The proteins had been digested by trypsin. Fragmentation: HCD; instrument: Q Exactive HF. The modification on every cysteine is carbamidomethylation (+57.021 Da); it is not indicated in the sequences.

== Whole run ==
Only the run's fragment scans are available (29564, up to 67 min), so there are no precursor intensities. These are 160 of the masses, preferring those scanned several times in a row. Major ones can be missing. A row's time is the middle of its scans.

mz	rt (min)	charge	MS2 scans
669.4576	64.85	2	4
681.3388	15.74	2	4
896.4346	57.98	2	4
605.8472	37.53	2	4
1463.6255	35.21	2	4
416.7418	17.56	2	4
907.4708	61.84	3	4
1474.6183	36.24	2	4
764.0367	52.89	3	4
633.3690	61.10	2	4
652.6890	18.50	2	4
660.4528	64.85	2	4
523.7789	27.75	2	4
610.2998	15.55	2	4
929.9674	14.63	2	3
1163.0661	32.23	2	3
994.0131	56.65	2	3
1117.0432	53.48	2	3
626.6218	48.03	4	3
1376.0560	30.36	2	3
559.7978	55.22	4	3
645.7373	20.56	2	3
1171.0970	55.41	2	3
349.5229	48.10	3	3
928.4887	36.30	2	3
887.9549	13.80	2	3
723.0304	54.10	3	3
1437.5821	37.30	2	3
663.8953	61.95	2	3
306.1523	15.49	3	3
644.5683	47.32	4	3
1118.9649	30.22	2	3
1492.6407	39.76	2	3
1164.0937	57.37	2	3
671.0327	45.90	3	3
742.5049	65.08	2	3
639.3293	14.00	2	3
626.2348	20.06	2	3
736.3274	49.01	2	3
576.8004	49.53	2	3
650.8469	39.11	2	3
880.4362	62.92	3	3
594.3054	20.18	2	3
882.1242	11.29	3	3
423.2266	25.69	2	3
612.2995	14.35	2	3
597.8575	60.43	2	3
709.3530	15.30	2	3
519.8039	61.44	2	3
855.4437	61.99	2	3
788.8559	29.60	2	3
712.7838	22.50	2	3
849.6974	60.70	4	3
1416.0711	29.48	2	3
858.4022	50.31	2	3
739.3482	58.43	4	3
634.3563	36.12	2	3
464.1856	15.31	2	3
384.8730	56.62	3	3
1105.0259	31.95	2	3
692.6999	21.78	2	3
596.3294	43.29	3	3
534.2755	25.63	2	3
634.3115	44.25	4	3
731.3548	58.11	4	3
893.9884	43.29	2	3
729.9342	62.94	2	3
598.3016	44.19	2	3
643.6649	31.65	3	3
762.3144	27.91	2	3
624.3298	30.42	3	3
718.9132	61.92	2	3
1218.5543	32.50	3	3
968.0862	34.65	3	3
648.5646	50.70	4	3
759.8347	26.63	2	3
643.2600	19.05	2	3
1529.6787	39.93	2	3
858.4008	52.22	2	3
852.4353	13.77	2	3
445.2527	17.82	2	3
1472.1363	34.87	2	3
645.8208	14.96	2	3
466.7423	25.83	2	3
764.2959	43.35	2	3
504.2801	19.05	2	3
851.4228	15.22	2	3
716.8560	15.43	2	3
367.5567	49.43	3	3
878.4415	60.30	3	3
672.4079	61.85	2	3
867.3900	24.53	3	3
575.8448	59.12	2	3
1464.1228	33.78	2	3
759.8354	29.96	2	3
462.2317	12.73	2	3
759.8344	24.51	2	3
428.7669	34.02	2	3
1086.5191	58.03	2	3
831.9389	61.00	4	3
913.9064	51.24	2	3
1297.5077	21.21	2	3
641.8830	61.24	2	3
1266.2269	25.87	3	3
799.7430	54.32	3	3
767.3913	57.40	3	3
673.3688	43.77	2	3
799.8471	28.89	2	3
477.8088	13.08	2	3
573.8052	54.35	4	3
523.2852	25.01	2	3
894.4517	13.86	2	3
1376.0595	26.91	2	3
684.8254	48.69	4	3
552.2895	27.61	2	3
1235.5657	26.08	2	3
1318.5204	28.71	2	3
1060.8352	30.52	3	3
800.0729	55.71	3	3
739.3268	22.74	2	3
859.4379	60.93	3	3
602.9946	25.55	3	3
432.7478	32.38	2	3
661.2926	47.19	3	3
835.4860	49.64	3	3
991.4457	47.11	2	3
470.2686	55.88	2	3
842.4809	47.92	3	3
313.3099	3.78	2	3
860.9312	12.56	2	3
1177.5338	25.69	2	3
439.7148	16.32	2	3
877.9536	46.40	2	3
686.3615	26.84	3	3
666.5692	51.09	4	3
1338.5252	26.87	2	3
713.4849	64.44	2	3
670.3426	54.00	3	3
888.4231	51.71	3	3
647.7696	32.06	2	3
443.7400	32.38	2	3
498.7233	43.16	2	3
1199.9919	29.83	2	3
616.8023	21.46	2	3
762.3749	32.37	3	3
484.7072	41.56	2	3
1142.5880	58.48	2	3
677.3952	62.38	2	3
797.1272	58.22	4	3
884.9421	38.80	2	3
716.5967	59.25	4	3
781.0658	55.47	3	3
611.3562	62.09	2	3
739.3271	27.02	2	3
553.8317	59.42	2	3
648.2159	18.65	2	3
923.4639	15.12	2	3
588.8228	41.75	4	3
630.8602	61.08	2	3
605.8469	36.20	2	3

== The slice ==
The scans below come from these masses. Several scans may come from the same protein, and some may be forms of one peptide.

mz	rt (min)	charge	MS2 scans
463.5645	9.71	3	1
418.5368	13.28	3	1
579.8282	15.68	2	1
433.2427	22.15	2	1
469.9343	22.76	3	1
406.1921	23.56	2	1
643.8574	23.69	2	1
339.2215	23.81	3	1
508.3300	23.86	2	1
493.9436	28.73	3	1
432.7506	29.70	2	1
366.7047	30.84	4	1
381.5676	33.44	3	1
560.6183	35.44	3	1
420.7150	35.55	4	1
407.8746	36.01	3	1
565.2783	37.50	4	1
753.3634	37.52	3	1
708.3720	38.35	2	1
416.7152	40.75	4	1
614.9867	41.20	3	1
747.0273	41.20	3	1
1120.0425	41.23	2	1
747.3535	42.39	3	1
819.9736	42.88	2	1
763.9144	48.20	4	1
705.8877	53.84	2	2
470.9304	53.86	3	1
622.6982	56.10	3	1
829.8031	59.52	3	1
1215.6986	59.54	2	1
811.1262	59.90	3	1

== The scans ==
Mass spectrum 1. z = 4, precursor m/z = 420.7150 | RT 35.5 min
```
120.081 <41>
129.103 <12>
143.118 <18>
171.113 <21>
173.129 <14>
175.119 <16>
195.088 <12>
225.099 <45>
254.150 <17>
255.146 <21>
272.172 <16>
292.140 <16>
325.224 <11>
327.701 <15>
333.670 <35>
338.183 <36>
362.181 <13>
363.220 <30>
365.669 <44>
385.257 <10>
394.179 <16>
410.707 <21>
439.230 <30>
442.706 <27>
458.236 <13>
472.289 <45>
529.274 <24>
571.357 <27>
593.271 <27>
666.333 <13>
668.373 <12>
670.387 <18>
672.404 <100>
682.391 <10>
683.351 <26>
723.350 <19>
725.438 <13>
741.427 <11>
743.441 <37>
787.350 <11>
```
Putative peptide: SHLTPFLPGHAAM[Oxidation]ER
Confidence: high, 99%
Fragment matches: b2 = 225.099, y6²⁺ = 365.669, imm F = 120.081, b3 = 338.183, y6-CH4SO²⁺ = 333.670, b4 = 439.230, y8²⁺ = 442.706, y5 = 593.271, b6 = 683.351, y5-CH4SO = 529.274, y8-CH4SO²⁺ = 410.707, y7-CH4SO = 723.350, y7²⁺ = 394.179, internal-PGH = 292.140, y1 = 175.119, y6-CH4SO = 666.333, y4-CH4SO = 458.236, y7-CH4SO²⁺ = 362.181, y7 = 787.350

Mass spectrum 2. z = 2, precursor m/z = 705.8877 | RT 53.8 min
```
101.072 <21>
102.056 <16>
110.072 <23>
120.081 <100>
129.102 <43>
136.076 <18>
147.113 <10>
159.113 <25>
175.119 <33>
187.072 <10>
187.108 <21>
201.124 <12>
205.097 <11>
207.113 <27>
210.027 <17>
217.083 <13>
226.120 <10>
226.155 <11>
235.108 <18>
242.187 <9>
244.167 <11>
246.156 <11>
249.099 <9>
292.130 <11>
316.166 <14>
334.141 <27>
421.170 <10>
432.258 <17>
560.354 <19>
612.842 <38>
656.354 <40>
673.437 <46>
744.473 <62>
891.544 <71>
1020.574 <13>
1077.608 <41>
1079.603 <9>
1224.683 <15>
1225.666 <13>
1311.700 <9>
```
Putative peptide: VSFGEFALKSVAR
Confidence: high, 99%
Fragment matches: imm F = 120.081, y8 = 891.544, y7 = 744.473, y6 = 673.437, y10 = 1077.608, y12²⁺ = 656.354, y11²⁺ = 612.842, y1 = 175.119, internal-FGE = 334.141, internal-SF-CO = 207.113, a2 = 159.113, b2 = 187.108, y5 = 560.354, internal-SF = 235.108, y4 = 432.258, imm E = 102.056, y11 = 1224.683, b3-H2O = 316.166, internal-SFG = 292.130, y2 = 246.156, internal-FG = 205.097, internal-GE = 187.072, internal-SFGE = 421.170, y12 = 1311.700, internal-LK = 242.187

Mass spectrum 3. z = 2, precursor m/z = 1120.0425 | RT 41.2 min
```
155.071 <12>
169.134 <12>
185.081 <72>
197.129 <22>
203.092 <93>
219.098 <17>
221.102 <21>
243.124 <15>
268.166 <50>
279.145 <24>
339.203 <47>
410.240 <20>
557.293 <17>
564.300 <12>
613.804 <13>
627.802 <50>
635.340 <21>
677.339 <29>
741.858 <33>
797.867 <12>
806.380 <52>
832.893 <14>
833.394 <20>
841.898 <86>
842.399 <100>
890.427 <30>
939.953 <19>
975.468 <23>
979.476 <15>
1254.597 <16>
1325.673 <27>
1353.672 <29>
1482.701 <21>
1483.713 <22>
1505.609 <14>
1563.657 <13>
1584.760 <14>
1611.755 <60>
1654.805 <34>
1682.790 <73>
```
Putative peptide: GRNHVAGGTEQFVEEAPVAAAE
Confidence: high, 99%
Fragment matches: b16²⁺ iso1 = 842.399, b16²⁺ = 841.898, b16 = 1682.790, b15 = 1611.755, b15²⁺ = 806.380, internal-APV = 268.166, b12²⁺ = 627.802, internal-APVA = 339.203, a16 = 1654.805, b14²⁺ = 741.858, b17²⁺ = 890.427, b13²⁺ = 677.339, b13 = 1353.672, a13 = 1325.673, b19²⁺ = 975.468, internal-PV = 197.129, b14 iso1 = 1483.713, b6 = 635.340, b14 = 1482.701, internal-PVAAA = 410.240, b9-NH3 = 833.394, b18²⁺ = 939.953, y6 = 557.293, y2 = 219.098, b12 = 1254.597, b10 = 979.476, b16-H2O²⁺ = 832.893, internal-PV-CO = 169.134, b15-NH3²⁺ = 797.867, b5 = 564.300

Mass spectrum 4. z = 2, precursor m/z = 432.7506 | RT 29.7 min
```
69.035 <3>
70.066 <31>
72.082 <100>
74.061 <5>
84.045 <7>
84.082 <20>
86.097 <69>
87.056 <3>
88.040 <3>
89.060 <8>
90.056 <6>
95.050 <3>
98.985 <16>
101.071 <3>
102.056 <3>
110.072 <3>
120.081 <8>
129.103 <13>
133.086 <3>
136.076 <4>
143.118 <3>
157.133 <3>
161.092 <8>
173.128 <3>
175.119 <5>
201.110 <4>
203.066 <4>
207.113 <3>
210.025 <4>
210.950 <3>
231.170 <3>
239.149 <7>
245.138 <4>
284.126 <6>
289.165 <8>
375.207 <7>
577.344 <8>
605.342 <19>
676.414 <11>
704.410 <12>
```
Putative peptide: RYVSVVAA
Confidence: fairly high, 85%
Fragment matches: imm V = 72.082, b5 = 605.342, b6 = 704.410, a6 = 676.414, y2 = 161.092, a5 = 577.344, y1 = 90.056, imm Y = 136.076

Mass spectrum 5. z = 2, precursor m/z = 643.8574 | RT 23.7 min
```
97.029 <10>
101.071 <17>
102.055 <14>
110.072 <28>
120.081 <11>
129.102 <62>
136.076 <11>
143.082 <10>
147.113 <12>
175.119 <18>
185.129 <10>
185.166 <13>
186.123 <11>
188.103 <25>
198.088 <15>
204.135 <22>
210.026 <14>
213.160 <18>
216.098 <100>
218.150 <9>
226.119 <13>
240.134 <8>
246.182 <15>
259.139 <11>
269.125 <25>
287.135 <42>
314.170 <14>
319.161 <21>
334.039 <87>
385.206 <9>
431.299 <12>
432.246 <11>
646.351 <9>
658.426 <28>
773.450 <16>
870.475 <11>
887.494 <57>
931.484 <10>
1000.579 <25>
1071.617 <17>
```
Putative peptide: NTAINDGGIGKVK
Confidence: high, 99%
Fragment matches: b2 = 216.098, y1-H2O = 129.102, y9 = 887.494, b3 = 287.135, y7 = 658.426, b3-H2O = 269.125, y10 = 1000.579, a2 = 188.103, y11 = 1071.617, y8 = 773.450, b2-H2O = 198.088, y2 = 246.182, y4 = 431.299, y1 = 147.113, a3 = 259.139, internal-GK = 186.123, y9-NH3 = 870.475, internal-AI = 185.129

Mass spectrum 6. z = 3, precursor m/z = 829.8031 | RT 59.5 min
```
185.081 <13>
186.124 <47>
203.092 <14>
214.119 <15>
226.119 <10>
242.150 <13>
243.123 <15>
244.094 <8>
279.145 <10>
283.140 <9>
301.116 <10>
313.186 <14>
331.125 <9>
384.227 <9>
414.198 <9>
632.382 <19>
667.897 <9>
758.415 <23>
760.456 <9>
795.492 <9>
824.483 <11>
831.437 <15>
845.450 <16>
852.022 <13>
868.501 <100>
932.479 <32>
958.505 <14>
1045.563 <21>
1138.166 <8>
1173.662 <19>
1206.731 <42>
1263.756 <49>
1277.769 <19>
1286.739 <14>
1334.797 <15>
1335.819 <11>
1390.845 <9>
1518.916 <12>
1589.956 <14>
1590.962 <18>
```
Putative peptide: unassigned

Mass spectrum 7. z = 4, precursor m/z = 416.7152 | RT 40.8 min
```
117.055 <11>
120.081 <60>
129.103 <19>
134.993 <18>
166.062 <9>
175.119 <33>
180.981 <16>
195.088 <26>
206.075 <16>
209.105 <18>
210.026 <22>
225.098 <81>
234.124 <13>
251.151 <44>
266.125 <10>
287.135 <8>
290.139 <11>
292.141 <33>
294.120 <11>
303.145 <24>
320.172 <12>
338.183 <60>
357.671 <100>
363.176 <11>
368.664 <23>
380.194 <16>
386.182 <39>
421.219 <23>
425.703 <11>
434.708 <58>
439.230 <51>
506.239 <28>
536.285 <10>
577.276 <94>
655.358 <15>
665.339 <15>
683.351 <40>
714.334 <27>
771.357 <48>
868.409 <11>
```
Relative to scan 1, the neutral mass is about 16.00 Da lighter. The peaks in common include scan 1's b2, b3, b4, b6 and y1. Moved by the same mass, divided by the ion's charge: scan 1's y5 to 577.276, y6²⁺ to 357.671, y7 to 771.357, y7²⁺ to 386.182, y8²⁺ to 434.708.
Putative peptide: SHLTPFLPGHAAMER
Confidence: high, 99%
Fragment matches: y6²⁺ = 357.671, y5 = 577.276, b2 = 225.098, b3 = 338.183, imm F = 120.081, y8²⁺ = 434.708, b4 = 439.230, y7 = 771.357, internal-HL = 251.151, b6 = 683.351, y7²⁺ = 386.182, y1 = 175.119, internal-PGH = 292.141, y4 = 506.239, y6 = 714.334, internal-GH = 195.088, b4-H2O = 421.219, internal-HA = 209.105, a6 = 655.358, b6-H2O = 665.339, b3-H2O = 320.172, y8 = 868.409, internal-PGHA = 363.176, y8-H2O²⁺ = 425.703, y8³⁺ = 290.139, internal-GHA = 266.125, b5 = 536.285, y2-NH3 = 287.135

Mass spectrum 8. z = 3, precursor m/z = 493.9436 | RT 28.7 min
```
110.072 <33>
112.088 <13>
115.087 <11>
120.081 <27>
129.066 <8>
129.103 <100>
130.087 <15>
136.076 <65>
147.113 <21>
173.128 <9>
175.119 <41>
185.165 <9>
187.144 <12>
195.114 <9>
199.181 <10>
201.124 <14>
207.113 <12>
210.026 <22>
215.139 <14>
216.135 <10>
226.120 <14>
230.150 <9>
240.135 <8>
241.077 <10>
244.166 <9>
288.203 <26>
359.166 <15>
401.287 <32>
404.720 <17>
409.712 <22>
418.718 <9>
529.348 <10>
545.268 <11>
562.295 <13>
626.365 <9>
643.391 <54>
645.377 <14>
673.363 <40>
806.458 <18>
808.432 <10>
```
Putative peptide: SDRVSKYNQLLR with an M+1 precursor
Confidence: high, 99%
Fragment matches: imm Y = 136.076, y5 = 643.391, y1 = 175.119, b6 = 673.363, y3 = 401.287, y2 = 288.203, b7-H2O²⁺ = 409.712, y6 = 806.458, b3 = 359.166, imm R-NH3 = 112.088, b5 = 545.268, internal-SK = 216.135, y4 = 529.348, b7²⁺ = 418.718, y5-NH3 = 626.365

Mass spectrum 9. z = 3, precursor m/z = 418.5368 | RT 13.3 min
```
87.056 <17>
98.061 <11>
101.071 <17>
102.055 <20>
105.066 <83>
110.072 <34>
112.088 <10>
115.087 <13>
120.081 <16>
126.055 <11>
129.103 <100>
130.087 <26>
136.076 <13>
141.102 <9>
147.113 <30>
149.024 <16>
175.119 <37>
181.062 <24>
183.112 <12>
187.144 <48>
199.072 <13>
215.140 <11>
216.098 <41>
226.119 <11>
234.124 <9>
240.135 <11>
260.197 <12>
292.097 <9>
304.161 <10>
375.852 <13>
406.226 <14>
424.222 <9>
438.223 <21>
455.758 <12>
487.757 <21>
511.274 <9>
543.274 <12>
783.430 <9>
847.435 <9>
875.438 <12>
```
Putative peptide: SQVNM[Oxidation]RDM[Oxidation]LK
Confidence: fairly high, 90%
Fragment matches: y1-H2O = 129.103, b2 = 216.098, y1 = 147.113, y1-NH3 = 130.087, imm Q = 101.071, imm N = 87.056, b2-NH3 = 199.072, y7-CH4SO = 875.438, y2 = 260.197, imm R-NH3 = 112.088

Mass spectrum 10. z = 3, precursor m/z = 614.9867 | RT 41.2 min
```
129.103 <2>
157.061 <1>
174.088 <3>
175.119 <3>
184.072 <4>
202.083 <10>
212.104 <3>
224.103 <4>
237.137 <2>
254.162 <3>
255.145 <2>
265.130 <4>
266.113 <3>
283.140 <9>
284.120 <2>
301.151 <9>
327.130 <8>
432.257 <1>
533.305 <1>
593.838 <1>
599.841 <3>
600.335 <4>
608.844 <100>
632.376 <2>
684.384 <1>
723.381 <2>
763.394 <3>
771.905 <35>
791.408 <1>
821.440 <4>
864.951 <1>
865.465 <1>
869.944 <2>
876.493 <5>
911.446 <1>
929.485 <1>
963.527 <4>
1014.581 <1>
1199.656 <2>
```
Putative peptide: NSVPNDPRSPFVTSGLR
Confidence: high, 99%
Fragment matches: y11²⁺ = 608.844, y14²⁺ = 771.905, b2 = 202.083, b3-H2O = 283.140, b3 = 301.151, internal-PND = 327.130, y8 = 876.493, y15²⁺ = 821.440, y11-NH3²⁺ = 600.335, y9 = 963.527, b2-H2O = 184.072, a2 = 174.088, y1 = 175.119, y14-NH3²⁺ = 763.394, internal-PN = 212.104, internal-PR = 254.162, y11-H2O²⁺ = 599.841, y13²⁺ = 723.381, y6 = 632.376, y11-NH3 = 1199.656, y16²⁺ = 864.951, y5 = 533.305, y4 = 432.257, internal-PRSPFV = 684.384

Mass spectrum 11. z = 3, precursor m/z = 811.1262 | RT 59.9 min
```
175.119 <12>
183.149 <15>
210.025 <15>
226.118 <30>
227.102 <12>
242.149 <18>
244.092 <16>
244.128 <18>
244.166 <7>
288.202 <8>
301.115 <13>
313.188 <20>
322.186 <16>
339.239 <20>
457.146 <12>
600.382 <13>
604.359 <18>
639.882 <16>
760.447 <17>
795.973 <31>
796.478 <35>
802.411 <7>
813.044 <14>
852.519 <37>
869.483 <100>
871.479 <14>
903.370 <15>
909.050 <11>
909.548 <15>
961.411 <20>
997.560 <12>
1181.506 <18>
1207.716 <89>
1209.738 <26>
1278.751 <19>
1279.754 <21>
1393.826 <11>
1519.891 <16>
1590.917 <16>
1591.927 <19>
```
Putative peptide: GVSAGDQLIAGALAPIKPGN[Deamidated]ALQLR
Confidence: fairly high, 95%
Fragment matches: y8 = 869.483, y11 = 1207.716, y17²⁺ = 852.519, y16²⁺ iso1 = 796.478, y16²⁺ = 795.973, b3-H2O = 226.118, y12 iso1 = 1279.754, internal-PIK = 339.239, internal-ALQ = 313.188, y16 iso1 = 1591.927, y12 = 1278.751, internal-QL = 242.149, b3 = 244.128, y11²⁺ = 604.359, y15²⁺ = 760.447, y16 = 1590.917, internal-DQ = 244.092, y12²⁺ = 639.882, y15 = 1519.891, y18²⁺ iso1 = 909.548, internal-GDQ = 301.115, y5 = 600.382, y1 = 175.119, y18²⁺ = 909.050, y2 = 288.202

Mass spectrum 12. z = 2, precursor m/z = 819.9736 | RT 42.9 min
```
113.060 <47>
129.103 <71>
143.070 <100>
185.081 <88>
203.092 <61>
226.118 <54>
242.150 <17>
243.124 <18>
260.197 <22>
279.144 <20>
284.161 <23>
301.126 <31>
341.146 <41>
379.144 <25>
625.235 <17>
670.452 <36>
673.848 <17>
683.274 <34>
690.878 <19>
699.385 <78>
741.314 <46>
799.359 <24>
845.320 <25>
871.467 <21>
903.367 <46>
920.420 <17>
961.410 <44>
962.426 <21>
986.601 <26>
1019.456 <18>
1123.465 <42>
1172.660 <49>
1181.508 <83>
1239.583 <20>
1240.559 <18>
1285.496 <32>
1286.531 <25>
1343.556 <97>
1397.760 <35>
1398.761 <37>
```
Putative peptide: LKPQDATTNPSLLLK
Confidence: fairly high, 90%
Fragment matches: y13²⁺ = 699.385, y1-H2O = 129.103, y11 = 1172.660, y13 iso1 = 1398.761, y6 = 670.452, y13 = 1397.760, y9 = 986.601, y2 = 260.197, y13-NH3²⁺ = 690.878

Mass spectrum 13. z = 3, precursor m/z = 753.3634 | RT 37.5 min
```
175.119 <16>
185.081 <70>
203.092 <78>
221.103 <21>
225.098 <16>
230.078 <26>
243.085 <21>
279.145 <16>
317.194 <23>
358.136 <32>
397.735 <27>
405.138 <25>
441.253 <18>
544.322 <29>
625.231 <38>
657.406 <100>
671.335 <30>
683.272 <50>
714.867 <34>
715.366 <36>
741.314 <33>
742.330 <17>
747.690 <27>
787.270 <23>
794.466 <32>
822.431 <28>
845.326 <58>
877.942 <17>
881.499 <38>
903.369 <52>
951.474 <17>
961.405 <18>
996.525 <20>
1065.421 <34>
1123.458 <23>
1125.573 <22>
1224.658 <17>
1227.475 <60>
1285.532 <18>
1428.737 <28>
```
Putative peptide: NDQDQSKGFIEDSHLNIAAR
Confidence: high, 99%
Fragment matches: y6 = 657.406, y8 = 881.499, b3 = 358.136, y7 = 794.466, y5 = 544.322, parent-NH3³⁺ = 747.690, y7²⁺ = 397.735, b2 = 230.078, y3 = 317.194, y10 = 1125.573, y9 = 996.525, y8²⁺ = 441.253, y1 = 175.119

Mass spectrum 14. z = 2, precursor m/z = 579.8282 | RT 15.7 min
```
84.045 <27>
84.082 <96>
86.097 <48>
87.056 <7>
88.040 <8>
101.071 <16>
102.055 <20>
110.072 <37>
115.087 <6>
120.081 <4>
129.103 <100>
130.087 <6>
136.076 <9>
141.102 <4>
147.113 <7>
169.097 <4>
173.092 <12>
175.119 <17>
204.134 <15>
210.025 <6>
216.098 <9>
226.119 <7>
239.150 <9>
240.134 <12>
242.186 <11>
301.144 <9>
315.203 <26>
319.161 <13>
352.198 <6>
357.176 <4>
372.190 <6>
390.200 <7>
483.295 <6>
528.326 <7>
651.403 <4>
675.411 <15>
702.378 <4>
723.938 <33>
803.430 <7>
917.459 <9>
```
Putative peptide: IKNTALGAAN[Deamidated]GK
Confidence: fairly high, 95%
Fragment matches: y1-H2O = 129.103, imm K-NH3 = 84.082, imm L/I = 86.097, y2 = 204.134, y3 = 319.161, b2 = 242.186, y9 = 803.430, y4 = 390.200, y1 = 147.113, imm N = 87.056, y4-H2O = 372.190, y1-NH3 = 130.087, y8 = 702.378

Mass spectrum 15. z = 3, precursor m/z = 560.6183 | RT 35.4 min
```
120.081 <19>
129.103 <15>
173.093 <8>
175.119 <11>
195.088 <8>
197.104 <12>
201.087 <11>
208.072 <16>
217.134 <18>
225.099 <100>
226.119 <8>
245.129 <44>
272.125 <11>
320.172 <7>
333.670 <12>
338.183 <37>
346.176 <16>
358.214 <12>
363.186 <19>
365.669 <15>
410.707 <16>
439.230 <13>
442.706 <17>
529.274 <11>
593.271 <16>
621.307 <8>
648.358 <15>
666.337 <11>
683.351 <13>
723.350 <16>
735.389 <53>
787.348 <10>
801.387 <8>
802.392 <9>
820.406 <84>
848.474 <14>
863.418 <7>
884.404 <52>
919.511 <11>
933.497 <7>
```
The same neutral mass as scan 1, in a different charge state and at about the same time. Shared peaks include scan 1's b3, b4, b6, y1, y5, y6²⁺, y7 and y8²⁺.
Putative peptide: SHLTPFLPGHAAM[Oxidation]ER
Confidence: high, 99%
Fragment matches: b2 = 225.099, y8-CH4SO = 820.406, y8 = 884.404, internal-PF = 245.129, b3 = 338.183, imm F = 120.081, internal-PF-CO = 217.134, y8²⁺ = 442.706, y5 = 593.271, y7-CH4SO = 723.350, y8-CH4SO²⁺ = 410.707, internal-TPF = 346.176, y6²⁺ = 365.669, b6 = 683.351, b4 = 439.230, a2 = 197.104, y6-CH4SO²⁺ = 333.670, internal-PFL = 358.214, y5-CH4SO = 529.274, y1 = 175.119, y7 = 787.348, internal-GH = 195.088, y11²⁺ = 621.307, b3-H2O = 320.172, y9-CH4SO = 933.497

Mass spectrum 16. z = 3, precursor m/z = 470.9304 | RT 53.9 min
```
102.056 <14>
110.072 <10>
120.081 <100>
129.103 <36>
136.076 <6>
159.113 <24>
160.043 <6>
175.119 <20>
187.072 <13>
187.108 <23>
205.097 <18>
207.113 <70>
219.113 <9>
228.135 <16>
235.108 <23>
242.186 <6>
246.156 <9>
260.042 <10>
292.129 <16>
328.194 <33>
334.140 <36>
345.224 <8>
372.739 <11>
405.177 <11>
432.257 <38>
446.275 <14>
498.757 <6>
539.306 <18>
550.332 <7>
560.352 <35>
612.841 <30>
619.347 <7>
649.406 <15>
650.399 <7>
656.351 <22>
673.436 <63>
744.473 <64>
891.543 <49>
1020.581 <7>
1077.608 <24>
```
The same neutral mass as scan 2, in a different charge state and at about the same time. Recurring here: scan 2's y4, y5, y6, y7, y8, y10, y11²⁺ and y12²⁺.
Putative peptide: VSFGEFALKSVAR
Confidence: high, 99%
Fragment matches: imm F = 120.081, internal-SF-CO = 207.113, y7 = 744.473, y6 = 673.436, y8 = 891.543, y4 = 432.257, internal-FGE = 334.140, y5 = 560.352, y3-NH3 = 328.194, y11²⁺ = 612.841, y10 = 1077.608, a2 = 159.113, internal-SF = 235.108, b2 = 187.108, y12²⁺ = 656.351, y1 = 175.119, y10²⁺ = 539.306, internal-FG = 205.097, internal-SFG = 292.129, y8²⁺ = 446.275, imm E = 102.056, internal-GE = 187.072, internal-GEFA = 405.177, y7²⁺ = 372.739, y2 = 246.156, internal-FA = 219.113, y3 = 345.224, y9 = 1020.581, internal-LK = 242.186

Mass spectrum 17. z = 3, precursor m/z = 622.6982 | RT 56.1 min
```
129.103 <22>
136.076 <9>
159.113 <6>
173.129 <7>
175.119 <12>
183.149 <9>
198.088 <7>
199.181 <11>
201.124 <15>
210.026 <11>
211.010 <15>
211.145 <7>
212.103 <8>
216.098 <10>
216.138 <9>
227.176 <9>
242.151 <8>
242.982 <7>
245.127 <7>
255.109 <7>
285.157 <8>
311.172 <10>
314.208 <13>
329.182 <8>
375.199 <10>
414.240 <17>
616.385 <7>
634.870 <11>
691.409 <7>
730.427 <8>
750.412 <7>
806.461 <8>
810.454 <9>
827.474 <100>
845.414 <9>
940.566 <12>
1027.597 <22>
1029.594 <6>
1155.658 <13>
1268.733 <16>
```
Putative peptide: VGQSLLLQSLPNLKAER
Confidence: high, 99%
Fragment matches: y7 = 827.474, a2 = 129.103, y9 = 1027.597, y7²⁺ = 414.240, y11 = 1268.733, internal-SL = 201.124, y10 = 1155.658, internal-SLL = 314.208, y1 = 175.119, y8 = 940.566, y11²⁺ = 634.870, internal-LL-CO = 199.181, y3 = 375.199, internal-QS = 216.098, internal-QSL-H2O = 311.172, internal-LL = 227.176, internal-LP-CO = 183.149, y7-NH3 = 810.454, internal-LQ = 242.151, internal-QSL = 329.182, y6 = 730.427, b3 = 285.157, internal-PN = 212.103, internal-SL-CO = 173.129, y5 = 616.385, internal-LP = 211.145, internal-QS-H2O = 198.088, y12²⁺ = 691.409

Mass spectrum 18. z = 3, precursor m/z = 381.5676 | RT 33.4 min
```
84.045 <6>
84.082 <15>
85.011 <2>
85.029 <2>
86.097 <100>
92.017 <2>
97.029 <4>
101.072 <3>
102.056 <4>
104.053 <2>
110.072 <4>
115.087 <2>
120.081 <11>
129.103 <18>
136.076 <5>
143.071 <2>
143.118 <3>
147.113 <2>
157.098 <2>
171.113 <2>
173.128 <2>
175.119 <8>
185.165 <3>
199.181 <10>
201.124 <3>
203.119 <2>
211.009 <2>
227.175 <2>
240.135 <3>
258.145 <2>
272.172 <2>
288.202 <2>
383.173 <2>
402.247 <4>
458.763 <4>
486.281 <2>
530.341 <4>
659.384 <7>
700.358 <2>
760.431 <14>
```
Putative peptide: LLGVTEKNLR
Confidence: high, 99%
Fragment matches: imm L/I = 86.097, internal-GV-CO = 129.103, imm K-NH3 = 84.082, y6 = 760.431, a2 = 199.181, y1 = 175.119, y5 = 659.384, imm E-H2O = 84.045, y3 = 402.247, y4 = 530.341, y8²⁺ = 458.763, imm E = 102.056, internal-LG-CO = 143.118, internal-EK-H2O = 240.135, internal-VT = 201.124, y2 = 288.202, b2 = 227.175, internal-GV = 157.098, internal-VT-CO = 173.128, internal-EK = 258.145, internal-LG = 171.113

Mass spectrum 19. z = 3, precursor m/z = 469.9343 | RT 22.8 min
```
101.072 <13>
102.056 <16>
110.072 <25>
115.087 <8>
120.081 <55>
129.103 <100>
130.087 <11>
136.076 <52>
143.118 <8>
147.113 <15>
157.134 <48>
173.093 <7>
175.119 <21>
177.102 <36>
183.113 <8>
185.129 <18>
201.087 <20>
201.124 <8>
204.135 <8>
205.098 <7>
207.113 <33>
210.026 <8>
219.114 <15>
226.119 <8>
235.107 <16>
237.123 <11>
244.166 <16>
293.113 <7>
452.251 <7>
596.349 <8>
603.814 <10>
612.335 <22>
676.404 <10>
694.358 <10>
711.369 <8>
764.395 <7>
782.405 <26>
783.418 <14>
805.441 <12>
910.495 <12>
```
Putative peptide: ALAEIKADGTYKK
Confidence: high, 99%
Fragment matches: y1-H2O = 129.103, imm Y = 136.076, a2 = 157.134, y7 = 782.405, y11²⁺ = 612.335, b2 = 185.129, imm E = 102.056, y1 = 147.113, y8 = 910.495, y1-NH3 = 130.087, y6 = 711.369, y7-H2O = 764.395

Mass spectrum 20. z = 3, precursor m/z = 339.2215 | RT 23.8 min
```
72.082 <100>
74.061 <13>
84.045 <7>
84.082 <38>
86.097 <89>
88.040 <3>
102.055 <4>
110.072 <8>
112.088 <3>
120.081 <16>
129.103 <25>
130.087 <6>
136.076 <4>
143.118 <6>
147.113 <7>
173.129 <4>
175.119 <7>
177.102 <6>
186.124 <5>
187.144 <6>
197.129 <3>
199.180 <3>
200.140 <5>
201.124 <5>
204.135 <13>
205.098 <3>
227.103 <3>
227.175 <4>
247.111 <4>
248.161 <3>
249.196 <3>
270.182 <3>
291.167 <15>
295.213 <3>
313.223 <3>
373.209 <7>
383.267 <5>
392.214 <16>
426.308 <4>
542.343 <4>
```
Putative peptide: AKILVVTSGK
Confidence: high, 99%
Fragment matches: imm V = 72.082, imm L/I = 86.097, imm K-NH3 = 84.082, y1-H2O = 129.103, y4 = 392.214, y3 = 291.167, y2 = 204.135, y1²⁺ = 74.061, y1 = 147.113, y1-NH3 = 130.087, internal-VT = 201.124, y2-H2O = 186.124, b2 = 200.140, b4 = 426.308, internal-IL = 227.175, internal-VT-CO = 173.129, internal-IL-CO = 199.180, b3 = 313.223, b3-H2O = 295.213

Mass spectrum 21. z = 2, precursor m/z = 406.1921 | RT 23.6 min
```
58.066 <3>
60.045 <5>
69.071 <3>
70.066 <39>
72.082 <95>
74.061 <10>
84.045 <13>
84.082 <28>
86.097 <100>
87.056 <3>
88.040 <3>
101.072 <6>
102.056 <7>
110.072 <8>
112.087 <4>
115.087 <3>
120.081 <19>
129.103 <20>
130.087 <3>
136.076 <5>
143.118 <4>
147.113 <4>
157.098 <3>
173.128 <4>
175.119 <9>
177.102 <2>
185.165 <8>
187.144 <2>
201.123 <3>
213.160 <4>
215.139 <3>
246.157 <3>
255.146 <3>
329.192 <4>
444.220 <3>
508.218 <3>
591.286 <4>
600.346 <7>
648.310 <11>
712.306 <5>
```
Putative peptide: VGFDM[Oxidation]AR
Confidence: high, 99%
Fragment matches: imm V = 72.082, a2 = 129.103, imm F = 120.081, y6-CH4SO = 648.310, y1 = 175.119, y6 = 712.306, y3-CH4SO = 329.192, imm R-NH3 = 112.087, y5-CH4SO = 591.286, imm D = 88.040, y4-CH4SO = 444.220, y4 = 508.218, b2 = 157.098, y2 = 246.157

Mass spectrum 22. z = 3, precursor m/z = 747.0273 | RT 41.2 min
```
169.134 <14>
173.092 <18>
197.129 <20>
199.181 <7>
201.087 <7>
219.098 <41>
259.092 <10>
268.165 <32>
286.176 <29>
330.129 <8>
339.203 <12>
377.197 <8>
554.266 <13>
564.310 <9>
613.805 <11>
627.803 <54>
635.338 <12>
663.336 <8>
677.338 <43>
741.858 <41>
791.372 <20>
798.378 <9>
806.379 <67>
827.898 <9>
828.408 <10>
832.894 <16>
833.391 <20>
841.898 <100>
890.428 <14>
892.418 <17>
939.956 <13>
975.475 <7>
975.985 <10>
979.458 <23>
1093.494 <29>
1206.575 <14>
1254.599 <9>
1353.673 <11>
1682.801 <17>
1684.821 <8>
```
Same neutral mass as scan 3, at another charge and at about the same time. Recurring here: scan 3's b14²⁺, b15²⁺, b16, b16²⁺, b17²⁺, b18²⁺, b19²⁺ and y2.
Putative peptide: GRNHVAGGTEQFVEEAPVAAAE
Confidence: high, 99%
Fragment matches: b16²⁺ = 841.898, b15²⁺ = 806.379, b12²⁺ = 627.803, b13²⁺ = 677.338, y2 = 219.098, b14²⁺ = 741.858, internal-APV = 268.165, b10 = 979.458, b9-NH3 = 833.391, internal-PV = 197.129, b16 = 1682.801, b16-H2O²⁺ = 832.894, b17²⁺ = 890.428, internal-PV-CO = 169.134, b11²⁺ = 554.266, b18²⁺ = 939.956, internal-APVA = 339.203, b6 = 635.338, b13 = 1353.673, internal-EE = 259.092, b19²⁺ iso1 = 975.985, b12 = 1254.599, internal-EEA = 330.129, b19²⁺ = 975.475, y2-H2O = 201.087

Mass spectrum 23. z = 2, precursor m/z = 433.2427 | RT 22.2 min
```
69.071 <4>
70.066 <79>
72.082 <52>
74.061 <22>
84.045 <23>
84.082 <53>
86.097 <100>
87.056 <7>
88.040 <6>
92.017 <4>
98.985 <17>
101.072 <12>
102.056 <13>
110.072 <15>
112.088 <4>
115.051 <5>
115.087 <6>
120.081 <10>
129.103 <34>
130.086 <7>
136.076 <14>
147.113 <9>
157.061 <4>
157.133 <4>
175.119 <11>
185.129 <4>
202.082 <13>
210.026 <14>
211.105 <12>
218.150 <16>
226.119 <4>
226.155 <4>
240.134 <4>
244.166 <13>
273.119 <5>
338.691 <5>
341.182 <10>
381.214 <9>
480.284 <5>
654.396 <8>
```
Putative peptide: SNAIVYAK
Confidence: high, 99%
Fragment matches: imm L/I = 86.097, imm K-NH3 = 84.082, imm V = 72.082, y1-H2O = 129.103, y2 = 218.150, imm Y = 136.076, b2 = 202.082, y1 = 147.113, y3 = 381.214, y1-NH3 = 130.086, imm N = 87.056, y4 = 480.284, b3 = 273.119

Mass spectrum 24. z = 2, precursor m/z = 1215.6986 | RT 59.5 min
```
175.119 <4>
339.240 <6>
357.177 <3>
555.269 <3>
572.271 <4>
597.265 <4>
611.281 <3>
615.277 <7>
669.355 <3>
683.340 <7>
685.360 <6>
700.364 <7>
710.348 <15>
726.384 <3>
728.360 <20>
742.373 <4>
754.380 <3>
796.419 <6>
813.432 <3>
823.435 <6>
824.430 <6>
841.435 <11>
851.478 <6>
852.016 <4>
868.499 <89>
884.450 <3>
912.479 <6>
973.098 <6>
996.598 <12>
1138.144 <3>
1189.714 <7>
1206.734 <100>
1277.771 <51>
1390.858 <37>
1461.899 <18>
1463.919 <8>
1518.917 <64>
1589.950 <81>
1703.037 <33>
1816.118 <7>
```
Compared with scan 11, this peptide measures about 0.97 Da lighter. Shared peaks include that scan's y1. Moved by the same mass: scan 11's y8 to 868.499, y11 to 1206.734, y12 to 1277.771, y15 to 1518.917, y16 to 1589.950.
Putative peptide: GVSAGDQLIAGALAPIKPGNALQLR
Confidence: fairly high, 90%
Fragment matches: y11 = 1206.734, y8 = 868.499, y16 = 1589.950, y15 = 1518.917, y12 = 1277.771, y13 = 1390.858, y17 = 1703.037, b8 = 728.360, y14 = 1461.899, b8-H2O = 710.348, y9 = 996.598, b9 = 841.435, b7 = 615.277, a8 = 700.364, y11-NH3 = 1189.714, y18 = 1816.118, b9-H2O = 823.435, b10 = 912.479, y8-NH3 = 851.478, internal-PIK = 339.240, y1 = 175.119, y17²⁺ = 852.016, b7-H2O = 597.265, internal-DQL = 357.177

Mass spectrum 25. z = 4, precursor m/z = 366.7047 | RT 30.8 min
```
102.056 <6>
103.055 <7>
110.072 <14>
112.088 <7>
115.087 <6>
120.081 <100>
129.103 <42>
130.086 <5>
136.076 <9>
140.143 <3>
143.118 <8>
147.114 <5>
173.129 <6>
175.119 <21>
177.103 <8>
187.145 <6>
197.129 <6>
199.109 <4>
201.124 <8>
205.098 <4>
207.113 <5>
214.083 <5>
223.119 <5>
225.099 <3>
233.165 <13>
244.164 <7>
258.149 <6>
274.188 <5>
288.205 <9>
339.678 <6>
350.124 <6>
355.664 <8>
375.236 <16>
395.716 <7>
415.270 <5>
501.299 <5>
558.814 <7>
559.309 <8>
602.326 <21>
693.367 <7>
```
Putative peptide: FLSDGDRAKVSLR
Confidence: high, 99%
Fragment matches: imm F = 120.081, y1 = 175.119, y11²⁺ = 602.326, y3 = 375.236, a2 = 233.165, y2 = 288.205, internal-LS = 201.124, y10²⁺ = 558.814, imm R-NH3 = 112.088, internal-LS-CO = 173.129, y7²⁺ = 415.270, y9²⁺ = 501.299

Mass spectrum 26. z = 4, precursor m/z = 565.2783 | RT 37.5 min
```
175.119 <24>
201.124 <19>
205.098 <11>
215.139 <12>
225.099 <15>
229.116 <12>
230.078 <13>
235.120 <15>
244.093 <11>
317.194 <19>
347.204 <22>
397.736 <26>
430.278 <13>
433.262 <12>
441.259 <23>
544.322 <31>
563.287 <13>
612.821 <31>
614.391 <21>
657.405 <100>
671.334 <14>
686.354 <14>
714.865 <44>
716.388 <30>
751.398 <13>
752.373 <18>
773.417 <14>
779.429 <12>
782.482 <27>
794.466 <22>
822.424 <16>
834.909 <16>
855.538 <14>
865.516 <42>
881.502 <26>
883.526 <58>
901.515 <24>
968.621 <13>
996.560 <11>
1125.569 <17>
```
Same neutral mass as scan 13, in a different charge state and at about the same time. Recurring here: scan 13's y1, y3, y5, y6, y7, y7²⁺, y8 and y10.
Putative peptide: NDQDQSKGFIEDSHLNIAAR
Confidence: fairly high, 90%
Fragment matches: y6 = 657.405, y5 = 544.322, y8 = 881.502, y7²⁺ = 397.736, y1 = 175.119, y7 = 794.466, y3 = 317.194, y10 = 1125.569, y4 = 430.278, b2 = 230.078, y10²⁺ = 563.287

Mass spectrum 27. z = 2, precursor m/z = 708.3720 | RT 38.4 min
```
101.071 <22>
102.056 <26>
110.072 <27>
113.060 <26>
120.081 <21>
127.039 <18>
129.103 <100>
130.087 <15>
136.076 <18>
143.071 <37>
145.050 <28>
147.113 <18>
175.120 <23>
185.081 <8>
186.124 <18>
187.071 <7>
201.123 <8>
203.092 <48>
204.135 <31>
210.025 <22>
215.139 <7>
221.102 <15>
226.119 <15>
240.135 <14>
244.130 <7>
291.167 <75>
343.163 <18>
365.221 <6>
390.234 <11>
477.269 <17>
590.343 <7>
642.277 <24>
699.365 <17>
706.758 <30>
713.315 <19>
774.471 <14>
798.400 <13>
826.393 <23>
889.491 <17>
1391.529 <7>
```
Putative peptide: [Gln->pyro-Glu]-QTGEKDALISVSGK
Confidence: high, 99%
Fragment matches: y1-H2O = 129.103, y3 = 291.167, y2 = 204.135, imm E = 102.056, b6 = 642.277, b8 = 826.393, imm Q = 101.071, b7 = 713.315, y2-H2O = 186.124, y1 = 147.113, parent-H2O²⁺ = 699.365, y9 = 889.491, y5 = 477.269, y1-NH3 = 130.087, internal-VSG-H2O = 226.119, y8 = 774.471, a8 = 798.400, y4 = 390.234, y6 = 590.343, internal-VSG = 244.130

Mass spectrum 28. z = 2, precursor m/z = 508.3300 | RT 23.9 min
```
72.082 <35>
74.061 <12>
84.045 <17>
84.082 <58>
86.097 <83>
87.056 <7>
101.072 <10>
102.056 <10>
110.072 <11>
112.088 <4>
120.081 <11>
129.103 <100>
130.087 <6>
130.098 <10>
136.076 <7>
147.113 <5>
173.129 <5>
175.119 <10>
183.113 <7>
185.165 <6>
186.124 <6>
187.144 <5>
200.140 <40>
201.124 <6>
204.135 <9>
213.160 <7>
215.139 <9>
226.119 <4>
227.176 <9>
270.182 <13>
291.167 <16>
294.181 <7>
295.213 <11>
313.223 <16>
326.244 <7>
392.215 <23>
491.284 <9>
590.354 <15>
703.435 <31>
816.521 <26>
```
The same neutral mass as scan 20, in a different charge state and at about the same time. Shared peaks include scan 20's b2, b3, y1, y2, y3 and y4.
Putative peptide: AKILVVTSGK
Confidence: high, 99%
Fragment matches: y1-H2O = 129.103, imm L/I = 86.097, imm K-NH3 = 84.082, b2 = 200.140, imm V = 72.082, y7 = 703.435, y8 = 816.521, y4 = 392.215, y3 = 291.167, b3 = 313.223, y6 = 590.354, imm T = 74.061, b3-H2O = 295.213, y2 = 204.135, internal-IL = 227.176, y5 = 491.284, internal-ILV = 326.244, b2-NH3 = 183.113, internal-LV = 213.160, internal-LV-CO = 185.165, internal-VT = 201.124, y2-H2O = 186.124, y1-NH3 = 130.087, y1 = 147.113, internal-VT-CO = 173.129

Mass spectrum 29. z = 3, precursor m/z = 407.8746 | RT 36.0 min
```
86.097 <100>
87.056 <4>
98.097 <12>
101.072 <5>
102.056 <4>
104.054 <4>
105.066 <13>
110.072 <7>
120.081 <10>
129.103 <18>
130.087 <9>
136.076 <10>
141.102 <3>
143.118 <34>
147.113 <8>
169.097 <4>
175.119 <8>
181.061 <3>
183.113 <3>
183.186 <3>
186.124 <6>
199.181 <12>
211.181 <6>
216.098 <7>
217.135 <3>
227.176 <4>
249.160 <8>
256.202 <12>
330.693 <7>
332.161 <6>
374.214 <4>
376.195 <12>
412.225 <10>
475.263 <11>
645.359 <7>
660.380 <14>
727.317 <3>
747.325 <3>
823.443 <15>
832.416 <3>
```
Putative peptide: SQVNMRDMLK
Confidence: low, 60%
Fragment matches: imm L/I = 86.097, y1-H2O = 129.103, y1-NH3 = 130.087, y1 = 147.113, b2 = 216.098, imm Q = 101.072, imm N = 87.056, y3-NH3 = 374.214, imm M = 104.054

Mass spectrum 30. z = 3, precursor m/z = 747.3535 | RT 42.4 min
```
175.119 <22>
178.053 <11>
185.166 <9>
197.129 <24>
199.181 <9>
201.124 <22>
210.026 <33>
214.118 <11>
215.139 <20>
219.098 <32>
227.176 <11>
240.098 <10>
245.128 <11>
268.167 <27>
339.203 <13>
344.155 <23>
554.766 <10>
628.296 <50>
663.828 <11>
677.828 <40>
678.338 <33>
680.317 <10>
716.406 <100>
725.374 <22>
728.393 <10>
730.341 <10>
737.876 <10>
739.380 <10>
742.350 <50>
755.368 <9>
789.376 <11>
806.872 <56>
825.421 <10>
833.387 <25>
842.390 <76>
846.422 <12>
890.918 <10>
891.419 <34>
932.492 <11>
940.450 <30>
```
Compared with scan 3, the neutral mass is about 0.97 Da heavier. Recurring here: scan 3's y2. Shifted by that mass, divided by the ion's charge: that scan's b12²⁺ to 628.296, b13²⁺ to 677.828, b14²⁺ to 742.350, b15²⁺ to 806.872, b16²⁺ to 842.390.
Putative peptide: GRN[Deamidated]HVAGGTEQFVEEAPVAAAE
Confidence: low, 55%
Other possibilities: GRNHVAGGTEQ[Deamidated]FVEEAPVAAAE [very low, 30%]
Same sequence; the site is what is uncertain.
Fragment matches (best match): b16²⁺ = 842.390, b15²⁺ = 806.872, b14²⁺ = 742.350, b12²⁺ = 628.296, b13²⁺ = 677.828, y2 = 219.098, b18²⁺ = 940.450, internal-APV = 268.167, internal-PV = 197.129, internal-APVA = 339.203, internal-AAA = 214.118, b17²⁺ = 890.918, b11²⁺ = 554.766

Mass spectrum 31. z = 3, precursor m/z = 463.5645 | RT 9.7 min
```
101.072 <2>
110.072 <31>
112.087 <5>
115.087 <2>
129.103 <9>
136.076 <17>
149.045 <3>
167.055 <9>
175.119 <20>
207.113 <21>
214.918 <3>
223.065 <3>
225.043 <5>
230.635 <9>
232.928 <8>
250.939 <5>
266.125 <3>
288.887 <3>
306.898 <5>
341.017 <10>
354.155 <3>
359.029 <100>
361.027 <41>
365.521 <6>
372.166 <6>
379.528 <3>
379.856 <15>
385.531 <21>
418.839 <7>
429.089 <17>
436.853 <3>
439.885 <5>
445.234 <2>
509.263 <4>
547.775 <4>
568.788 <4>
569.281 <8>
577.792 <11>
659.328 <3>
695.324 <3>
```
Putative peptide: AYHQSRGEERR
Confidence: high, 99%
Fragment matches: imm H = 110.072, y9³⁺ = 385.531, a2 = 207.113, y1 = 175.119, imm Y = 136.076, y9²⁺ = 577.792, y3²⁺ = 230.635, y9-NH3²⁺ = 569.281, b3 = 372.166, y10³⁺ = 439.885, imm R-NH3 = 112.087, y9-H2O²⁺ = 568.788, y8²⁺ = 509.263, b3-H2O = 354.155, y10²⁺ = 659.328, y7²⁺ = 445.234, imm Q = 101.072

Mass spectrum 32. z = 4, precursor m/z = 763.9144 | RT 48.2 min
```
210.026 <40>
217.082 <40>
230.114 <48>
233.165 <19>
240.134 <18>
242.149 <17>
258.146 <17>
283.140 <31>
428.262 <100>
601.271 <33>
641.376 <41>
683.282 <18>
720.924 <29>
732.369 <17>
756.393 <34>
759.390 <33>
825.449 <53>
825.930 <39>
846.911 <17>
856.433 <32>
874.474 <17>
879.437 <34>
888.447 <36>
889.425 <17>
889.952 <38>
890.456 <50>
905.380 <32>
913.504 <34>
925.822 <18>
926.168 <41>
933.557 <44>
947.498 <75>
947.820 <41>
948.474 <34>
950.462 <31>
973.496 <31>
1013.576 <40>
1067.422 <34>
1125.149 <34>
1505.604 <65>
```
Putative peptide: LVPNNRDISM[Oxidation]QELSPTKVTGTLNVPVGR with an M+1 precursor
Confidence: low, 55%
Fragment matches: y4 = 428.262, y6 = 641.376, y10 = 1013.576, b15-H2O²⁺ = 846.911

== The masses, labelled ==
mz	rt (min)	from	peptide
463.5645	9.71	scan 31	AYHQSRGEERR
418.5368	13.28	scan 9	SQVNM[Oxidation]RDM[Oxidation]LK
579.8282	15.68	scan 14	IKNTALGAAN[Deamidated]GK
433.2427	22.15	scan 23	SNAIVYAK
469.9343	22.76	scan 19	ALAEIKADGTYKK
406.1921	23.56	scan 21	VGFDM[Oxidation]AR
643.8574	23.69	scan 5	NTAINDGGIGKVK
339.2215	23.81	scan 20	AKILVVTSGK
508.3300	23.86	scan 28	AKILVVTSGK
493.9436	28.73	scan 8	SDRVSKYNQLLR with an M+1 precursor
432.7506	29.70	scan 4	RYVSVVAA
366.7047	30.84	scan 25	FLSDGDRAKVSLR
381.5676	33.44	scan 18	LLGVTEKNLR
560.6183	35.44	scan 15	SHLTPFLPGHAAM[Oxidation]ER
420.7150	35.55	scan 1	SHLTPFLPGHAAM[Oxidation]ER
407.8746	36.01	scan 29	SQVNMRDMLK (uncertain)
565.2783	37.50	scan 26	NDQDQSKGFIEDSHLNIAAR
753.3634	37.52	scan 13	NDQDQSKGFIEDSHLNIAAR
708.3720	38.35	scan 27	[Gln->pyro-Glu]-QTGEKDALISVSGK
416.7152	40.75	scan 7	SHLTPFLPGHAAMER
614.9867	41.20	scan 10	NSVPNDPRSPFVTSGLR
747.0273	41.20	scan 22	GRNHVAGGTEQFVEEAPVAAAE
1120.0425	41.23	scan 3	GRNHVAGGTEQFVEEAPVAAAE
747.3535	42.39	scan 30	GRN[Deamidated]HVAGGTEQFVEEAPVAAAE (uncertain)
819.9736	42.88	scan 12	LKPQDATTNPSLLLK
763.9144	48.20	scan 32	LVPNNRDISM[Oxidation]QELSPTKVTGTLNVPVGR with an M+1 precursor (uncertain)
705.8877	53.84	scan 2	VSFGEFALKSVAR
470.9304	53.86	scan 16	VSFGEFALKSVAR
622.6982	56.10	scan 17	VGQSLLLQSLPNLKAER
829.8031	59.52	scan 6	unassigned
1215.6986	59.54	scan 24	GVSAGDQLIAGALAPIKPGNALQLR
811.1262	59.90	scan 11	GVSAGDQLIAGALAPIKPGN[Deamidated]ALQLR